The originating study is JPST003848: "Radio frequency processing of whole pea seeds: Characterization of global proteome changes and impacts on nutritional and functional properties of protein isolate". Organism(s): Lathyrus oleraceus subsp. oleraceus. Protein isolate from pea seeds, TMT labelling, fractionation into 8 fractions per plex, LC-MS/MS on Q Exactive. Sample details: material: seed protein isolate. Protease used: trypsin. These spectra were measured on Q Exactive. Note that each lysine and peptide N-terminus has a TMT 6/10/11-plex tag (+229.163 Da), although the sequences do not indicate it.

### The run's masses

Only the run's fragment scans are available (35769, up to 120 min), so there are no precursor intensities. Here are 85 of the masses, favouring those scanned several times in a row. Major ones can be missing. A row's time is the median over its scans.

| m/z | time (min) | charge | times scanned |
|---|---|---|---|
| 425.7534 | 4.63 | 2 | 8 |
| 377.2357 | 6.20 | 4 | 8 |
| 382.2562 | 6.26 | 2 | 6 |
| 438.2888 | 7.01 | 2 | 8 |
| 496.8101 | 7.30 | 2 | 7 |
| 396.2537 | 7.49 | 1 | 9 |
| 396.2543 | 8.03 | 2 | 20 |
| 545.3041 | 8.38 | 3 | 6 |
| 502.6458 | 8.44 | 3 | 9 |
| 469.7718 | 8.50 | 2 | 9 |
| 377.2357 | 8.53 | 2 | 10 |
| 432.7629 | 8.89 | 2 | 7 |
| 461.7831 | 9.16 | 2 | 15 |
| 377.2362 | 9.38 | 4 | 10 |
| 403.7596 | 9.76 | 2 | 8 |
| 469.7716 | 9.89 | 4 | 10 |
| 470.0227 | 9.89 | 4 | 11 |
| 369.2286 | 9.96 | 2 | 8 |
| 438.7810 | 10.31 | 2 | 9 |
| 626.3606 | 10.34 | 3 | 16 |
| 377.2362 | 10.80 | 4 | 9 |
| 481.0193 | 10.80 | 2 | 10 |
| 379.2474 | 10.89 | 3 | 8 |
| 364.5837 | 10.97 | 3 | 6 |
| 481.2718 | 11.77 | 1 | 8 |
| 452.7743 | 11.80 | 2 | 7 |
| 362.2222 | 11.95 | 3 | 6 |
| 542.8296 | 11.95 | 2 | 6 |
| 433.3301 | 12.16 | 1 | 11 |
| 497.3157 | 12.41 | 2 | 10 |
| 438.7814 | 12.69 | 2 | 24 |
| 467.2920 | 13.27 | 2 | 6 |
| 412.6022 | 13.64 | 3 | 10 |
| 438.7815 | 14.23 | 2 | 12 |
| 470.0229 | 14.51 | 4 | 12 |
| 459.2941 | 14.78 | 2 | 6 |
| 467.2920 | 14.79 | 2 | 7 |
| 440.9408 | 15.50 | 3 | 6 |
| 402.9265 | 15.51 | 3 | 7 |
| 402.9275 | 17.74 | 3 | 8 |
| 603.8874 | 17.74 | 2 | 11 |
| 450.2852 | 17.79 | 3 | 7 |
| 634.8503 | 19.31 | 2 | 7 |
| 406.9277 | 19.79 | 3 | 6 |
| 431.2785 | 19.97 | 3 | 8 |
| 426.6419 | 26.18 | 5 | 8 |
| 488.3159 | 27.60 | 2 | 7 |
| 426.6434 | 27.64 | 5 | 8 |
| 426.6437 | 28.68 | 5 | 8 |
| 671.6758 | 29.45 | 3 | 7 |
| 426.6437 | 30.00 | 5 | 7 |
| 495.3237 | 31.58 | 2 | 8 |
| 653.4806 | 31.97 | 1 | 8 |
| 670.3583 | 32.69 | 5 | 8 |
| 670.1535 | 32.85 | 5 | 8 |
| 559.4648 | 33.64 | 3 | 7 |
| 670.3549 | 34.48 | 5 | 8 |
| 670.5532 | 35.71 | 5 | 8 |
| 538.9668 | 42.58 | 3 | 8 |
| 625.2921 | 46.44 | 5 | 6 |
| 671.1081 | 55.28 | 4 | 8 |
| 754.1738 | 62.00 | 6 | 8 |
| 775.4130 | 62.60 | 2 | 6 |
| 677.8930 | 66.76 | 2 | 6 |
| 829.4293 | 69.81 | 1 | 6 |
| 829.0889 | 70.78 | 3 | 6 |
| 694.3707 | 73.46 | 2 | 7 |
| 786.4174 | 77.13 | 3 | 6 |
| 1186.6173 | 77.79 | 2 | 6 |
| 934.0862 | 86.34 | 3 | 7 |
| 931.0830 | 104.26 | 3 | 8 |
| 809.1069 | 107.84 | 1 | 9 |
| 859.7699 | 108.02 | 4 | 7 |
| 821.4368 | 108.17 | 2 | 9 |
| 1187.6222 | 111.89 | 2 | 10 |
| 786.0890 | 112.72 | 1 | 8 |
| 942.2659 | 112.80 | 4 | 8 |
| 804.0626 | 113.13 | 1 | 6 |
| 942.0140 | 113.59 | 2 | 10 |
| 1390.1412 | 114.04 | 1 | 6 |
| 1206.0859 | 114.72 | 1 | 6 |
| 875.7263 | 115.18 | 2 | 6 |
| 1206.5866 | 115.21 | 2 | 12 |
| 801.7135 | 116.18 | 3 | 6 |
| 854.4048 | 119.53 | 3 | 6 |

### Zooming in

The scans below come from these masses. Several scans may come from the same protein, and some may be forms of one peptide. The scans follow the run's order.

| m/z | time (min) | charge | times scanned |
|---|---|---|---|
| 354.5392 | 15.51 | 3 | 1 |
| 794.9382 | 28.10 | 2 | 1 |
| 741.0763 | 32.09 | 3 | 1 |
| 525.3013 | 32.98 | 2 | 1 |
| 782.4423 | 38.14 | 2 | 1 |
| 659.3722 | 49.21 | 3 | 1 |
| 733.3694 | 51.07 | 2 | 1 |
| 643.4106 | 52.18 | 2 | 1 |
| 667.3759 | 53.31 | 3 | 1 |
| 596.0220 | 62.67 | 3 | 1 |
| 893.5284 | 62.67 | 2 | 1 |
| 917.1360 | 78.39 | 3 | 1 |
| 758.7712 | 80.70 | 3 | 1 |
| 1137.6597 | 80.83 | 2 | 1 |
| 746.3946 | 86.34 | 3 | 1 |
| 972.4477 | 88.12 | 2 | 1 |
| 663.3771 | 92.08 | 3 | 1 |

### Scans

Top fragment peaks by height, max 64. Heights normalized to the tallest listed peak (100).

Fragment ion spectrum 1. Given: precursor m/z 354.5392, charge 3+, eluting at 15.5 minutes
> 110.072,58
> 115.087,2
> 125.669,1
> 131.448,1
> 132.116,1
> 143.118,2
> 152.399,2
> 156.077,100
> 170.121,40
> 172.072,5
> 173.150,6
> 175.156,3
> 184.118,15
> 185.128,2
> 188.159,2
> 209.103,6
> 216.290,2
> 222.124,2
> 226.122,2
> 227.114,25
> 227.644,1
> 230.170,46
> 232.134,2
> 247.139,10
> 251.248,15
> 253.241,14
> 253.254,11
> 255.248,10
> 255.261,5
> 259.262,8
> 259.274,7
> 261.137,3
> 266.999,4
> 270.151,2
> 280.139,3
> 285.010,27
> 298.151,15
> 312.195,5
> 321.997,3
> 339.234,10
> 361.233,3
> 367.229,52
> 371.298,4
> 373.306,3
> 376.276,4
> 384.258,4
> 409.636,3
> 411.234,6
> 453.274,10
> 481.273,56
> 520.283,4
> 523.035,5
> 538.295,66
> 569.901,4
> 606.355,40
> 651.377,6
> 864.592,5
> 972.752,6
Interpreted peaks: 156.077 (y1) | 538.295 (b3) | 110.072 (immonium H) | 481.273 (b2) | 367.229 (b1) | 230.170 (intact tag) | 227.114 (y2) | 184.118 (b1++) | 298.151 (y3) | 453.274 (a2) | 339.234 (a1) | 209.103 (y2-H2O) | 651.377 (b4) | 411.234 (y4) | 172.072 (int NG) | 520.283 (b3-H2O) | 261.137 (b3-NH3++) | 280.139 (y3-H2O) | 232.134 (b2-H2O++) | 185.128 (int IA)
Candidates, best first:
1. HNGLIAAH - secure, 99%

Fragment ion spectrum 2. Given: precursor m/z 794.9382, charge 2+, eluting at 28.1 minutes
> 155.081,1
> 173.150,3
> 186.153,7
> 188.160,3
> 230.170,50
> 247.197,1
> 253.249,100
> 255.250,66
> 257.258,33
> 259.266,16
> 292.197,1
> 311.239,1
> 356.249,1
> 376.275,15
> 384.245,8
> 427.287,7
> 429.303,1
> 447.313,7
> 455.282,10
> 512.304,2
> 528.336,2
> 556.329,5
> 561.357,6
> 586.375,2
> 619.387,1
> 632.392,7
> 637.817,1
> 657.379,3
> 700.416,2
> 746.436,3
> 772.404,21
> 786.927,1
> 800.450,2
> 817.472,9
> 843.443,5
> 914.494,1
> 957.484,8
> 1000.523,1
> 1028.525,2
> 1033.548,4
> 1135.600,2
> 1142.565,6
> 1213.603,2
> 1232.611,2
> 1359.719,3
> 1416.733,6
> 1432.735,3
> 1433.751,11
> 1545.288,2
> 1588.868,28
Interpreted peaks: 230.170 (intact tag) | 1588.868 (prec) | 772.404 (b6) | 376.275 (y1) | 455.282 (b3) | 817.472 (y6) | 384.245 (b2) | 957.484 (b8) | 427.287 (a3) | 632.392 (y4) | 447.313 (y2) | 1142.565 (b10) | 561.357 (y3) | 843.443 (b7) | 556.329 (b4) | 1033.548 (y8) | 746.436 (y5) | 657.379 (b5) | 528.336 (a4) | 1213.603 (b11) | 1028.525 (b9) | 800.450 (y6-NH3) | 914.494 (y7-H2O) | 1000.523 (a9) | 429.303 (y2-H2O) | 356.249 (a2)
Candidates, best first:
1. PGATTDANANAK - secure, 99%

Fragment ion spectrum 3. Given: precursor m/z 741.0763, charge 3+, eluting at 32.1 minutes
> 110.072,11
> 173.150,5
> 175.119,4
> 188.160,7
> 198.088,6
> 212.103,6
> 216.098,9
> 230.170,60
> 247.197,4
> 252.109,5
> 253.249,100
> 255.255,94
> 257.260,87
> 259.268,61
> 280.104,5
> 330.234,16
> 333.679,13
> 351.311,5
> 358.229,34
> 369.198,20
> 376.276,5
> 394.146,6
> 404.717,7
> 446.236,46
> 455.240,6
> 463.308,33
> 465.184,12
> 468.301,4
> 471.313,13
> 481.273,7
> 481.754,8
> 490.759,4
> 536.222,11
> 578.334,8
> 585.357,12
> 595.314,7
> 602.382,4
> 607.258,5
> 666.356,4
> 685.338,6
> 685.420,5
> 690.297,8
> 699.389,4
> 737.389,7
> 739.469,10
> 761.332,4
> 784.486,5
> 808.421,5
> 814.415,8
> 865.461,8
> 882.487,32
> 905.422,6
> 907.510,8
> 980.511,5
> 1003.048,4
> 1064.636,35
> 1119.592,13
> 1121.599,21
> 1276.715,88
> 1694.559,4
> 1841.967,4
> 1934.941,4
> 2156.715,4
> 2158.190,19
Interpreted peaks: none
Candidates, best first: not identified

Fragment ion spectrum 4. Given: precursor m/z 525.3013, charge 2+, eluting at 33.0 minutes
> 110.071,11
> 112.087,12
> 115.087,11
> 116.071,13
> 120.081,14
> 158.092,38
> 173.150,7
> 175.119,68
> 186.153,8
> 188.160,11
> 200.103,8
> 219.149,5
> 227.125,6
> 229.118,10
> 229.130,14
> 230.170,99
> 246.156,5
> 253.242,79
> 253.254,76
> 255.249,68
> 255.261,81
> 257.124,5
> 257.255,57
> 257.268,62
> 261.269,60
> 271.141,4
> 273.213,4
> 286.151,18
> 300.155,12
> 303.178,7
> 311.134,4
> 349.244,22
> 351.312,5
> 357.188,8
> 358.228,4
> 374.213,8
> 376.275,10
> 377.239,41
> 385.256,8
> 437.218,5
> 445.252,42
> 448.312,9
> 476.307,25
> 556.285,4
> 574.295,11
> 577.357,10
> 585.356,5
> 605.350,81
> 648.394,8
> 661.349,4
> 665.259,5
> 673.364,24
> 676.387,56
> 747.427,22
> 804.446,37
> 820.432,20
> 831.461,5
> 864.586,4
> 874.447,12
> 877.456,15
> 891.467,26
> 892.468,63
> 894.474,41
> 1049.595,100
Interpreted peaks: 1049.595 (prec) | 230.170 (intact tag) | 605.350 (b3) | 175.119 (y1) | 676.387 (b4) | 445.252 (y5) | 377.239 (b1) | 158.092 (y1-NH3) | 804.446 (b6) | 476.307 (b2) | 673.364 (y7) | 747.427 (b5) | 349.244 (a1) | 286.151 (y3-NH3) | 120.081 (immonium F) | 229.130 (y2-NH3) | 300.155 (int VEA) | 112.087 (immonium R-NH3) | 574.295 (y6) | 577.357 (a3) | 448.312 (a2) | 648.394 (a4) | 200.103 (int AAG) | 357.188 (y4-NH3) | 374.213 (y4) | 303.178 (y3) | 246.156 (y2) | 271.141 (int AAGA) | 556.285 (y6-H2O)
Candidates, best first:
1. FVEAAGAR - secure, 99%

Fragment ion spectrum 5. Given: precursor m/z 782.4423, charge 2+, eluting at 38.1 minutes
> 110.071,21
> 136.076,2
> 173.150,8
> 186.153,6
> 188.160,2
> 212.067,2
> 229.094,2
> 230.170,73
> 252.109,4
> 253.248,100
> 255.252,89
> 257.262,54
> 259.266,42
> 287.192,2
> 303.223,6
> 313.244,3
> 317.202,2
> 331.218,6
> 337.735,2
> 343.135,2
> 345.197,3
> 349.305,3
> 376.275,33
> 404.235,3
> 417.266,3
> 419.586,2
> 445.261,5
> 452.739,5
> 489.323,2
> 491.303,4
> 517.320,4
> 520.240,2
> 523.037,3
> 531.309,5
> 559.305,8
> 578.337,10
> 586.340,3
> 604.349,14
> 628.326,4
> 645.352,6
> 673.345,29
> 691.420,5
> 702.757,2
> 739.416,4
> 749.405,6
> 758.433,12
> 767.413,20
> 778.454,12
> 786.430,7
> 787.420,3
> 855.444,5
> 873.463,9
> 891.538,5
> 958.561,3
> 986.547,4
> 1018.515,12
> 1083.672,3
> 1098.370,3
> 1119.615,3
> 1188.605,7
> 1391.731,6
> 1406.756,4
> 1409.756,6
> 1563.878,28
Interpreted peaks: 230.170 (intact tag) | 376.275 (y1) | 673.345 (b4) | 1563.878 (prec) | 778.454 (y5) | 758.433 (a5) | 578.337 (y3) | 873.463 (b6) | 559.305 (b3) | 786.430 (b5) | 1188.605 (b9) | 645.352 (a4) | 303.223 (a1) | 331.218 (b1) | 891.538 (y6) | 445.261 (b2) | 691.420 (y4) | 531.309 (a3) | 491.303 (y2) | 986.547 (b7) | 1119.615 (y8) | 417.266 (a2) | 343.135 (int NNN)
Candidates, best first:
1. TNNNISISDK - secure, 99%

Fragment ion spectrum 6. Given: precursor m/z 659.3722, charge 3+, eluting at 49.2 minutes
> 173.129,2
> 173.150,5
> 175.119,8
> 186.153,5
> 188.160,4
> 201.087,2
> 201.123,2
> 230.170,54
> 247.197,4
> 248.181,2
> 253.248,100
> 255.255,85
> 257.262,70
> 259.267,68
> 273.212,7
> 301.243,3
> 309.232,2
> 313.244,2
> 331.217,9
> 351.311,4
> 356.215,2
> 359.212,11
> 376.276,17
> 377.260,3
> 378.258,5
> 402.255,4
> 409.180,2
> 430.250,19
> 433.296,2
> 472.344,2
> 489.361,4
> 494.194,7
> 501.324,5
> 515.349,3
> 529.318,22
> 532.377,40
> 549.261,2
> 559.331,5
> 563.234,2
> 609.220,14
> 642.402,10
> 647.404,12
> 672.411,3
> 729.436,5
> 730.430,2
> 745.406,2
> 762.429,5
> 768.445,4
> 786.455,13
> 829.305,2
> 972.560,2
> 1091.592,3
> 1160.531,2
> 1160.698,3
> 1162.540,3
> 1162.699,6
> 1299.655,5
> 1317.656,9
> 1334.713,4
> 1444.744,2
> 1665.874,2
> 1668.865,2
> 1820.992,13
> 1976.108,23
Interpreted peaks: 230.170 (intact tag) | 532.377 (y2) | 1976.108 (prec) | 529.318 (b3) | 430.250 (b2) | 786.455 (b6) | 647.404 (y3) | 359.212 (b1) | 642.402 (b4) | 331.217 (a1) | 175.119 (y1) | 501.324 (a3) | 729.436 (b5) | 762.429 (y4) | 768.445 (b6-H2O) | 402.255 (a2) | 1334.713 (y10) | 515.349 (y2-NH3) | 1091.592 (y7) | 972.560 (b8) | 745.406 (y4-NH3) | 1444.744 (b12)
Candidates, best first:
1. EAVLSGVSLEDDKR - secure, 99%

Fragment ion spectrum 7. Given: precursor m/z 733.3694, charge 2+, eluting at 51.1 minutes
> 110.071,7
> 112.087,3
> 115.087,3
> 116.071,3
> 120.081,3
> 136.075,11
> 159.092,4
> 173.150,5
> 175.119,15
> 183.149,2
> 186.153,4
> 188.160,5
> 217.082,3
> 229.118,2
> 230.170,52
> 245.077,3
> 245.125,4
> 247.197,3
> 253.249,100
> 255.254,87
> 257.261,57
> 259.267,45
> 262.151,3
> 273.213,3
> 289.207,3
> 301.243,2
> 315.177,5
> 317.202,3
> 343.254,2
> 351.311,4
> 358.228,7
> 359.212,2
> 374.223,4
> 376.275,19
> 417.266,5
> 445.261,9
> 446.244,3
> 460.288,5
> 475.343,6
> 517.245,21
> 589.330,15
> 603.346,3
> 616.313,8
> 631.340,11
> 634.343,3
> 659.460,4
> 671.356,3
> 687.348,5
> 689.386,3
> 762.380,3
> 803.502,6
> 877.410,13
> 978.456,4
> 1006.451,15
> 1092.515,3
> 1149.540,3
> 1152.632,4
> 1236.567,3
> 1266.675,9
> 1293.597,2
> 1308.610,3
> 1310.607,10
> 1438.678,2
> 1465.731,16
Interpreted peaks: 230.170 (intact tag) | 1465.731 (prec) | 175.119 (y1) | 589.330 (y5) | 1006.451 (b7) | 877.410 (b6) | 631.340 (b4) | 445.261 (b3) | 417.266 (a3) | 460.288 (y4) | 159.092 (immonium W) | 978.456 (a7) | 374.223 (b2) | 245.125 (y2-NH3) | 762.380 (b5) | 317.202 (b1) | 289.207 (a1) | 112.087 (immonium R-NH3) | 603.346 (a4) | 1092.515 (y9) | 262.151 (y2) | 1149.540 (y10)
Candidates, best first:
1. SGAWMDEVVSR - secure, 99%

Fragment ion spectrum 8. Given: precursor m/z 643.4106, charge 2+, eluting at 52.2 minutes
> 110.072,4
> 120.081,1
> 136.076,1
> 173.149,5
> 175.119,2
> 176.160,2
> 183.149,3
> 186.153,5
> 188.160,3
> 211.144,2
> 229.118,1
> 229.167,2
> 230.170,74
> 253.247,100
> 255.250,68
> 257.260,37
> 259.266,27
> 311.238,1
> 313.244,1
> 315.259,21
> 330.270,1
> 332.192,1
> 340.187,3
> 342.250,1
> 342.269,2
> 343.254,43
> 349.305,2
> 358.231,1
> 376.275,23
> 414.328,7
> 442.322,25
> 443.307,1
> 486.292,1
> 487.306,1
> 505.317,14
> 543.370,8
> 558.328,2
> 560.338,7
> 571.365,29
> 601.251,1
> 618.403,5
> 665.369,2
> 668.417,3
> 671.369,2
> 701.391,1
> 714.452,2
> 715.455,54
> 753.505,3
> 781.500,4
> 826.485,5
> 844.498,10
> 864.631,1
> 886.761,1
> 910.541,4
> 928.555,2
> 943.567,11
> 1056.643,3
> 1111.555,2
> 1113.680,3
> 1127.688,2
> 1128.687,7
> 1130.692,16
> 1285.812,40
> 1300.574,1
Interpreted peaks: 230.170 (intact tag) | 715.455 (y4) | 343.254 (b1) | 1285.812 (prec) | 571.365 (b3) | 442.322 (b2) | 376.275 (y1) | 315.259 (a1) | 505.317 (y2) | 943.567 (y6) | 844.498 (y5) | 543.370 (a3) | 414.328 (a2) | 826.485 (y5-H2O) | 618.403 (y3) | 910.541 (b6) | 781.500 (b5) | 668.417 (b4) | 753.505 (a5) | 340.187 (int EPL) | 358.231 (y4++) | 487.306 (y2-H2O)
Candidates, best first:
1. LVEPLEK - secure, 99%

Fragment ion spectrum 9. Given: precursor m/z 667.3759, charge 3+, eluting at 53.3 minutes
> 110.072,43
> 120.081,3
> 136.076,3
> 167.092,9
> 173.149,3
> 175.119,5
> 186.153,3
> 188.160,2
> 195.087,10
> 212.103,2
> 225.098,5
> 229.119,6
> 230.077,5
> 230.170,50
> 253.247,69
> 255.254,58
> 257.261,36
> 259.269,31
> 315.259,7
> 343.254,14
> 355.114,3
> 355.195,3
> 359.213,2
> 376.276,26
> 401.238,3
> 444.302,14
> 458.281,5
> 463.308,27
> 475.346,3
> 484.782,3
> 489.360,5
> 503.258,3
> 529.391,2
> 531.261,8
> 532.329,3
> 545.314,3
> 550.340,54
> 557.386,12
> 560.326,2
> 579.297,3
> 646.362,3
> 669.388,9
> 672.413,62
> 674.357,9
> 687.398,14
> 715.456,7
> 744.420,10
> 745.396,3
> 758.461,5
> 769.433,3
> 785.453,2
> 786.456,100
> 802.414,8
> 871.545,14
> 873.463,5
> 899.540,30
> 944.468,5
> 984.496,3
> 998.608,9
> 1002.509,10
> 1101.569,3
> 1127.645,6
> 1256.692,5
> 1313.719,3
Interpreted peaks: 786.456 (b5) | 672.413 (b4) | 550.340 (y3) | 230.170 (intact tag) | 110.072 (immonium H) | 899.540 (b6) | 463.308 (y2) | 376.276 (y1) | 871.545 (a6) | 687.398 (y4) | 343.254 (b1) | 444.302 (b2) | 557.386 (b3) | 1002.509 (y7) | 744.420 (y5) | 195.087 (int GH) | 998.608 (b7) | 669.388 (y4-H2O) | 167.092 (int GH-CO) | 315.259 (a1) | 229.119 (int LD) | 1127.645 (b8) | 873.463 (y6) | 1256.692 (b9) | 758.461 (a5) | 230.077 (int DN) | 225.098 (int HS) | 984.496 (y7-H2O) | 769.433 (b5-NH3) | 1313.719 (b10) | 1101.569 (y8) | 532.329 (y3-H2O) | 529.391 (a3)
Candidates, best first:
1. LTLDNIVEEGHSSK - secure, 99%

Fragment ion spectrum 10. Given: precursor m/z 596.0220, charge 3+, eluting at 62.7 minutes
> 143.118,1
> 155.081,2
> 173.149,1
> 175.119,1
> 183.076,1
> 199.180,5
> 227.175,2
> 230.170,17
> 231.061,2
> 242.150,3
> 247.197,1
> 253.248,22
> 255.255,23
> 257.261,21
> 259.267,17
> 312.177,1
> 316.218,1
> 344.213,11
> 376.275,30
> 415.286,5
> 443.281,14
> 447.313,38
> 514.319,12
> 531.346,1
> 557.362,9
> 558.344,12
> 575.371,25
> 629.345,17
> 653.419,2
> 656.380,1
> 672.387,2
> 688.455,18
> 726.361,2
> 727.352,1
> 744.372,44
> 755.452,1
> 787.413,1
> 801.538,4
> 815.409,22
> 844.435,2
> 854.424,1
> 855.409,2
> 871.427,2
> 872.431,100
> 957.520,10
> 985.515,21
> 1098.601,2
Interpreted peaks: 872.431 (b7) | 744.372 (b5) | 447.313 (y2) | 376.275 (y1) | 575.371 (y3) | 815.409 (b6) | 985.515 (b8) | 688.455 (y4) | 230.170 (intact tag) | 629.345 (b4) | 443.281 (b2) | 514.319 (b3) | 558.344 (y3-NH3) | 344.213 (b1) | 957.520 (a8) | 557.362 (y3-H2O) | 415.286 (a2) | 199.180 (int II-CO) | 801.538 (y5) | 242.150 (int LQ) | 1098.601 (b9) | 844.435 (a7) | 855.409 (b7-NH3) | 231.061 (int DD) | 227.175 (int II) | 672.387 (y11++) | 726.361 (b5-H2O) | 316.218 (a1) | 727.352 (b5-NH3) | 854.424 (b7-H2O) | 787.413 (a6)
Candidates, best first:
1. NVADDAGIILQAK - secure, 99%

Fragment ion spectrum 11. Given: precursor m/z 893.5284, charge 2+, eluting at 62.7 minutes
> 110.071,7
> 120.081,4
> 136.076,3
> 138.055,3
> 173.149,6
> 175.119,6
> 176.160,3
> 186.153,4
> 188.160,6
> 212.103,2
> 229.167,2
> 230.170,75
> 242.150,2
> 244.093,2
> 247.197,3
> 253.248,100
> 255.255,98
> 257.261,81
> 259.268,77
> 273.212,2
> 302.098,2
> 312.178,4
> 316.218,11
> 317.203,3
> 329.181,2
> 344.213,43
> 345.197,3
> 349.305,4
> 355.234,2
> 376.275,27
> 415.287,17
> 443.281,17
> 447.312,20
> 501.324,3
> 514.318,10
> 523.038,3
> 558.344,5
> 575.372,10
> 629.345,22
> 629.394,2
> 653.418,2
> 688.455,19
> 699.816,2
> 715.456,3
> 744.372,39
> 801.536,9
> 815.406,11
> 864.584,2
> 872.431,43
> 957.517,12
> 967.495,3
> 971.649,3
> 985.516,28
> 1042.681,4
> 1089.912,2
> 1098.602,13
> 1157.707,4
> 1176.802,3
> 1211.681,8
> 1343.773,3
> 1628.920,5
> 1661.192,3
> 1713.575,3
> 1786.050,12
Same neutral mass as scan 10, at another charge and at about the same time. Shared peaks include that scan's b7, b8, b9, y1, y2, y3, y4 and y5.
Interpreted peaks: 230.170 (intact tag) | 872.431 (b7) | 344.213 (b1) | 744.372 (b5) | 985.516 (b8) | 376.275 (y1) | 629.345 (b4) | 447.312 (y2) | 688.455 (y4) | 443.281 (b2) | 415.287 (a2) | 1098.602 (b9) | 1786.050 (prec) | 957.517 (a8) | 316.218 (a1) | 815.406 (b6) | 575.372 (y3) | 514.318 (b3) | 801.536 (y5) | 1211.681 (b10) | 558.344 (y3-NH3) | 1042.681 (y8) | 1157.707 (y9) | 1343.773 (y11) | 971.649 (y7) | 967.495 (b8-H2O) | 302.098 (int ADD) | 242.150 (int AGI) | 244.093 (int DAG) | 355.234 (int ILQ)
Candidates, best first:
1. NVADDAGIILQAK - secure, 99%

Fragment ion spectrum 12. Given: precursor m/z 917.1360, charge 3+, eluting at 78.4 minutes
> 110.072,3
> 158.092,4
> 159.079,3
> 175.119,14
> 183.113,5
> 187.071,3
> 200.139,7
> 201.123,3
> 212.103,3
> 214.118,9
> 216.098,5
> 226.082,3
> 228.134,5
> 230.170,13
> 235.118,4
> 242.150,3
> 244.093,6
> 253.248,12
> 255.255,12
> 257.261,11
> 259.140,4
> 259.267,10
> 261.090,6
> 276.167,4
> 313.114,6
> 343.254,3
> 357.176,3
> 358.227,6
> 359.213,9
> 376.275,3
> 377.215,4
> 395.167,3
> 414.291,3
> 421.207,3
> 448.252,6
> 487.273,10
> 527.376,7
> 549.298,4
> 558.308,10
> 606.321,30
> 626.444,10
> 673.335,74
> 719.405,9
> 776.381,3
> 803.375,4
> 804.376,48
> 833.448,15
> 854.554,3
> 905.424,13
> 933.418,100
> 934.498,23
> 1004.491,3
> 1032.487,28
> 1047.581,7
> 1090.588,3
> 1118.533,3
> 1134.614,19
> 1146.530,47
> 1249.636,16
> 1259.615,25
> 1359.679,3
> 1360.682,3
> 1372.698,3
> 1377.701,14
Interpreted peaks: 933.418 (b6) | 673.335 (b4) | 804.376 (b5) | 1146.530 (b8) | 606.321 (y6) | 1032.487 (b7) | 1259.615 (b9) | 934.498 (y9) | 1134.614 (y11) | 1249.636 (y12) | 833.448 (y8) | 175.119 (y1) | 1377.701 (y13) | 230.170 (intact tag) | 905.424 (a6) | 487.273 (b2) | 558.308 (b3) | 719.405 (y7) | 214.118 (int VN) | 359.213 (b1) | 200.139 (int NL-CO) | 1047.581 (y10) | 244.093 (int QD) | 261.090 (int ME) | 448.252 (y4) | 228.134 (int NL) | 183.113 (int SL-H2O) | 216.098 (int TN) | 377.215 (y3) | 259.140 (y2-NH3) | 549.298 (y5) | 158.092 (y1-NH3) | 276.167 (y2) | 1360.682 (y13-NH3) | 242.150 (int LQ) | 776.381 (a5) | 1118.533 (a8) | 1359.679 (y13-H2O) | 187.071 (int AD) | 1372.698 (b10) | 201.123 (int SL) | 1004.491 (a7) | 357.176 (int LQD)
Candidates, best first:
1. EQADMEVNLLQDSLTNIGTATTR - secure, 99%

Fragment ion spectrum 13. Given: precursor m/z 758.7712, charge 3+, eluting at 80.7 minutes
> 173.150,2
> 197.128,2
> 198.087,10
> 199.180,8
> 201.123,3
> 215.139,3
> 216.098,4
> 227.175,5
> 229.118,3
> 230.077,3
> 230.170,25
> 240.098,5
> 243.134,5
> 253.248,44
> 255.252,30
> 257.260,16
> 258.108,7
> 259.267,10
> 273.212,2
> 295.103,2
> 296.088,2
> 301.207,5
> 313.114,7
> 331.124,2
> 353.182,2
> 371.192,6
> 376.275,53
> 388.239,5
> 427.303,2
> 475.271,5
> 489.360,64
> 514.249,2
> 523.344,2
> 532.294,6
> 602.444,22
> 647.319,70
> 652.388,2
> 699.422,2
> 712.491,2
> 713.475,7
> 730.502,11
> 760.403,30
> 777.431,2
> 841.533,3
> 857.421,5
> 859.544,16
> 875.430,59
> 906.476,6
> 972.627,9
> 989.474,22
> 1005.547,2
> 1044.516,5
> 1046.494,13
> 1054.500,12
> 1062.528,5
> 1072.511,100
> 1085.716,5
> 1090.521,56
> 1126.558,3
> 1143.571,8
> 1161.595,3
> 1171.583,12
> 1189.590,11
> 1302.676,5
Interpreted peaks: 1072.511 (b9-H2O) | 647.319 (b5) | 489.360 (y2) | 875.430 (b7) | 1090.521 (b9) | 376.275 (y1) | 760.403 (b6) | 230.170 (intact tag) | 989.474 (b8) | 602.444 (y3) | 859.544 (y5) | 1171.583 (b10-H2O) | 1189.590 (b10) | 730.502 (y4) | 198.087 (int NT-H2O) | 972.627 (y6) | 199.180 (int LI-CO) | 713.475 (y4-NH3) | 258.108 (int EQ) | 313.114 (int DNT-H2O) | 532.294 (b4) | 371.192 (int IEQ) | 1062.528 (a9) | 1302.676 (b11) | 475.271 (b3) | 301.207 (b1) | 388.239 (b2) | 240.098 (int EQ-H2O) | 227.175 (int LI) | 243.134 (int IE) | 1085.716 (y7) | 857.421 (b7-H2O) | 216.098 (int NT) | 841.533 (y5-H2O) | 229.118 (int DL) | 230.077 (int DN) | 215.139 (int IE-CO) | 201.123 (int TV) | 1161.595 (a10) | 353.182 (int IEQ-H2O) | 331.124 (int DNT) | 273.212 (a1) | 712.491 (y4-H2O)
Candidates, best first:
1. ASSGDLDNTVLIEQILK - secure, 99%

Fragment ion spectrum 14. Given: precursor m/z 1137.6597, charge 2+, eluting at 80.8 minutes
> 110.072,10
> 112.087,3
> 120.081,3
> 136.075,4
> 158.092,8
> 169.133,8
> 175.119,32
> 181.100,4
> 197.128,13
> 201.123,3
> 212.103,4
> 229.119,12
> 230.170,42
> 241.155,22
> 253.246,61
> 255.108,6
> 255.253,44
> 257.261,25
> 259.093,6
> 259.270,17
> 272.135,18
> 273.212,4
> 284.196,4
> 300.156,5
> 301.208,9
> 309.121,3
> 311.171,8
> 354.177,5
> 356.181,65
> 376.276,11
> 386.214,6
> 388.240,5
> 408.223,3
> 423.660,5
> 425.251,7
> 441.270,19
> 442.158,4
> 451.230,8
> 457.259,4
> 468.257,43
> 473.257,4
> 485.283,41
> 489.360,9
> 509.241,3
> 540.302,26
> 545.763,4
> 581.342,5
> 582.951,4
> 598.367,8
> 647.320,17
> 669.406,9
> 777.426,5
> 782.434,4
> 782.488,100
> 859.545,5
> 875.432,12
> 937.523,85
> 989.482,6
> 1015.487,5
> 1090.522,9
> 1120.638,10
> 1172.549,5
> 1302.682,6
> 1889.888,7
The same neutral mass as scan 13, at another charge and at about the same time. The peaks in common include that scan's b5, b7, b8, b9, b11, y1, y2 and y5.
Interpreted peaks: 230.170 (intact tag) | 647.320 (b5) | 875.432 (b7) | 376.276 (y1) | 489.360 (y2) | 1090.522 (b9) | 301.208 (b1) | 1302.682 (b11) | 989.482 (b8) | 859.545 (y5) | 388.240 (b2) | 457.259 (b3-H2O) | 273.212 (a1)
Candidates, best first:
1. ASSGDLDNTVLIEQILK - probable, 90%

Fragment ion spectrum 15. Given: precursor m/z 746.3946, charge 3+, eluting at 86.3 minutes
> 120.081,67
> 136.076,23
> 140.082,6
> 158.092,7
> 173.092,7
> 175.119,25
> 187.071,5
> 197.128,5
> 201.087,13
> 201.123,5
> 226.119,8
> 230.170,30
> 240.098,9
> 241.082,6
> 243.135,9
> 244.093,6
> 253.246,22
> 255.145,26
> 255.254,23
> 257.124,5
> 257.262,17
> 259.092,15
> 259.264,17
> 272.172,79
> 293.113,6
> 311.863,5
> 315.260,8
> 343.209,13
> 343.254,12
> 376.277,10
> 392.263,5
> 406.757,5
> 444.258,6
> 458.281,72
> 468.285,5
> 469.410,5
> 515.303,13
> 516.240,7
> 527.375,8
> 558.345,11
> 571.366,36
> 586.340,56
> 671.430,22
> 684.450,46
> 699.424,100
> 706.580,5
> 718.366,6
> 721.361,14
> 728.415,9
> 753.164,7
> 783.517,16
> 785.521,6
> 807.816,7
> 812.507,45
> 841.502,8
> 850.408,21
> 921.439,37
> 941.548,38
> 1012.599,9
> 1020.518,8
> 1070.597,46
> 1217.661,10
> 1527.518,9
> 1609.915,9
Interpreted peaks: none
Candidates, best first: unknown

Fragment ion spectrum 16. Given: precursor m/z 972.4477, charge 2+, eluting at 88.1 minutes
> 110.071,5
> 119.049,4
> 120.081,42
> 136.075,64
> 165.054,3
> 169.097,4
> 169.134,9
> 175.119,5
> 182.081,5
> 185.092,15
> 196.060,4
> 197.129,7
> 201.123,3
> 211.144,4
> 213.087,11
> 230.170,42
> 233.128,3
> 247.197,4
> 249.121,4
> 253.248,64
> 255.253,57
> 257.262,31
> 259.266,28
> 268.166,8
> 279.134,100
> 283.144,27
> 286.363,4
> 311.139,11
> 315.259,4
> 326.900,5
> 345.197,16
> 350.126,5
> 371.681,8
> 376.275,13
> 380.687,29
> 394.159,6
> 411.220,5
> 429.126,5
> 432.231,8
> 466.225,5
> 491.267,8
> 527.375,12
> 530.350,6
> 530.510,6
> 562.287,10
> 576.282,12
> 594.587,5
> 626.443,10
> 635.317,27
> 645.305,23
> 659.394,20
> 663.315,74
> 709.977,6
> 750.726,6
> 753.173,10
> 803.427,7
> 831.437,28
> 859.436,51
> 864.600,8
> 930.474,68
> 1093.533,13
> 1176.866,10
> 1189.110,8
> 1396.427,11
Interpreted peaks: 279.134 (y2) | 663.315 (b5) | 930.474 (b8) | 136.075 (immonium Y) | 859.436 (b7) | 120.081 (immonium F) | 230.170 (intact tag) | 831.437 (a7) | 635.317 (a5) | 283.144 (int YF-CO) | 645.305 (b5-H2O) | 345.197 (b1) | 185.092 (int SP) | 1093.533 (b9) | 576.282 (b4) | 213.087 (int DP) | 311.139 (int YF) | 169.134 (int PV-CO) | 268.166 (int PVA) | 491.267 (a3) | 432.231 (b2) | 197.129 (int PV) | 394.159 (y3) | 182.081 (y1)
Candidates, best first:
1. DSSGSPVAYFYFDPY - secure, 99%

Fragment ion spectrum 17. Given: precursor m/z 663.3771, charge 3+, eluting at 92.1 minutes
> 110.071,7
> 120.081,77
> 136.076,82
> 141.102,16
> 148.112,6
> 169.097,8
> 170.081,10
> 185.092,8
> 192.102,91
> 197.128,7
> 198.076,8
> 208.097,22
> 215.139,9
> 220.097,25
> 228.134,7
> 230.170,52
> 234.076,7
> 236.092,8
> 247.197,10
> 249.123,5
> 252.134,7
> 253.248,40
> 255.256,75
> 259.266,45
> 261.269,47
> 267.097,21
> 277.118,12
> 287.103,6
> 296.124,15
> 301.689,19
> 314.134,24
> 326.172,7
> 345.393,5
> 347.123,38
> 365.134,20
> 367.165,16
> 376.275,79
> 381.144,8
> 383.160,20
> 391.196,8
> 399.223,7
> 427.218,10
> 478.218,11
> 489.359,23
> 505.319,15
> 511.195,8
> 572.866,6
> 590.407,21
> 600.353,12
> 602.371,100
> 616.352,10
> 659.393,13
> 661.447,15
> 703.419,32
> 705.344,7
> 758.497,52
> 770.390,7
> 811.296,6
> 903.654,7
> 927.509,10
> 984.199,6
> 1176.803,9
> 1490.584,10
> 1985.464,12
Interpreted peaks: none
Candidates, best first: no reliable match

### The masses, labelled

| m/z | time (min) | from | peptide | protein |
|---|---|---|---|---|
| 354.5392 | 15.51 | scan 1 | HNGLIAAH | oligopeptidase A (A0A9D5BCB2) |
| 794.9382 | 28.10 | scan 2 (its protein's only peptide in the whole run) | PGATTDANANAK | DUF7733 domain-containing protein (A0A9D4WNB4) (rests on one peptide) |
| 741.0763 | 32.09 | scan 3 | unknown | - |
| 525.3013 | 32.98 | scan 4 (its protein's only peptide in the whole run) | FVEAAGAR | folate gamma-glutamyl hydrolase (A0A9D4X0Z7) (rests on one peptide) |
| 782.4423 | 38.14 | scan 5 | TNNNISISDK | UDP-glycosyltransferase 83A1 (A0A9D4Y3Z8) |
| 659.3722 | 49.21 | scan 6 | EAVLSGVSLEDDKR | oligopeptidase A (A0A9D5BCB2) |
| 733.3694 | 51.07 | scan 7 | SGAWMDEVVSR | oligopeptidase A (A0A9D5BCB2) |
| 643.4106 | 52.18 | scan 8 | LVEPLEK | oligopeptidase A (A0A9D5BCB2) |
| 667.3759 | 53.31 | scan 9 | LTLDNIVEEGHSSK | UDP-glycosyltransferase 83A1 (A0A9D4Y3Z8) |
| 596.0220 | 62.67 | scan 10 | NVADDAGIILQAK | Prefoldin subunit 5 (A0A9D4WFD6) |
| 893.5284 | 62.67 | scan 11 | NVADDAGIILQAK | Prefoldin subunit 5 (A0A9D4WFD6) |
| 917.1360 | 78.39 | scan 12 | EQADMEVNLLQDSLTNIGTATTR | Prefoldin subunit 5 (A0A9D4WFD6) |
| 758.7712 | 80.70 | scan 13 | ASSGDLDNTVLIEQILK | oligopeptidase A (A0A9D5BCB2) |
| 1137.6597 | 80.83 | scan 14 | ASSGDLDNTVLIEQILK | oligopeptidase A (A0A9D5BCB2) |
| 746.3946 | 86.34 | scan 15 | unknown | - |
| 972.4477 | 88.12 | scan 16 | DSSGSPVAYFYFDPY | oligopeptidase A (A0A9D5BCB2) |
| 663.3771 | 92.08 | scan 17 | unknown | - |

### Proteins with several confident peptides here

- Scans 1, 6, 7, 8, 13, 14 and 16: 6 peptides of oligopeptidase A (KIW84_023900, A0A9D5BCB2). These scans cover residues 145-151, 229-242, 343-359, 495-509, 517-527 and 780-787 of its 787 residues.
- Scans 5 and 9: 2 peptides of UDP-glycosyltransferase 83A1 (KIW84_036092, A0A9D4Y3Z8). These scans cover residues 46-55 and 425-438 of its 448 residues.
- Scans 10, 11 and 12: 2 peptides of Prefoldin subunit 5 (KIW84_066300, A0A9D4WFD6). These scans cover residues 26-48 and 132-144 of its 152 residues.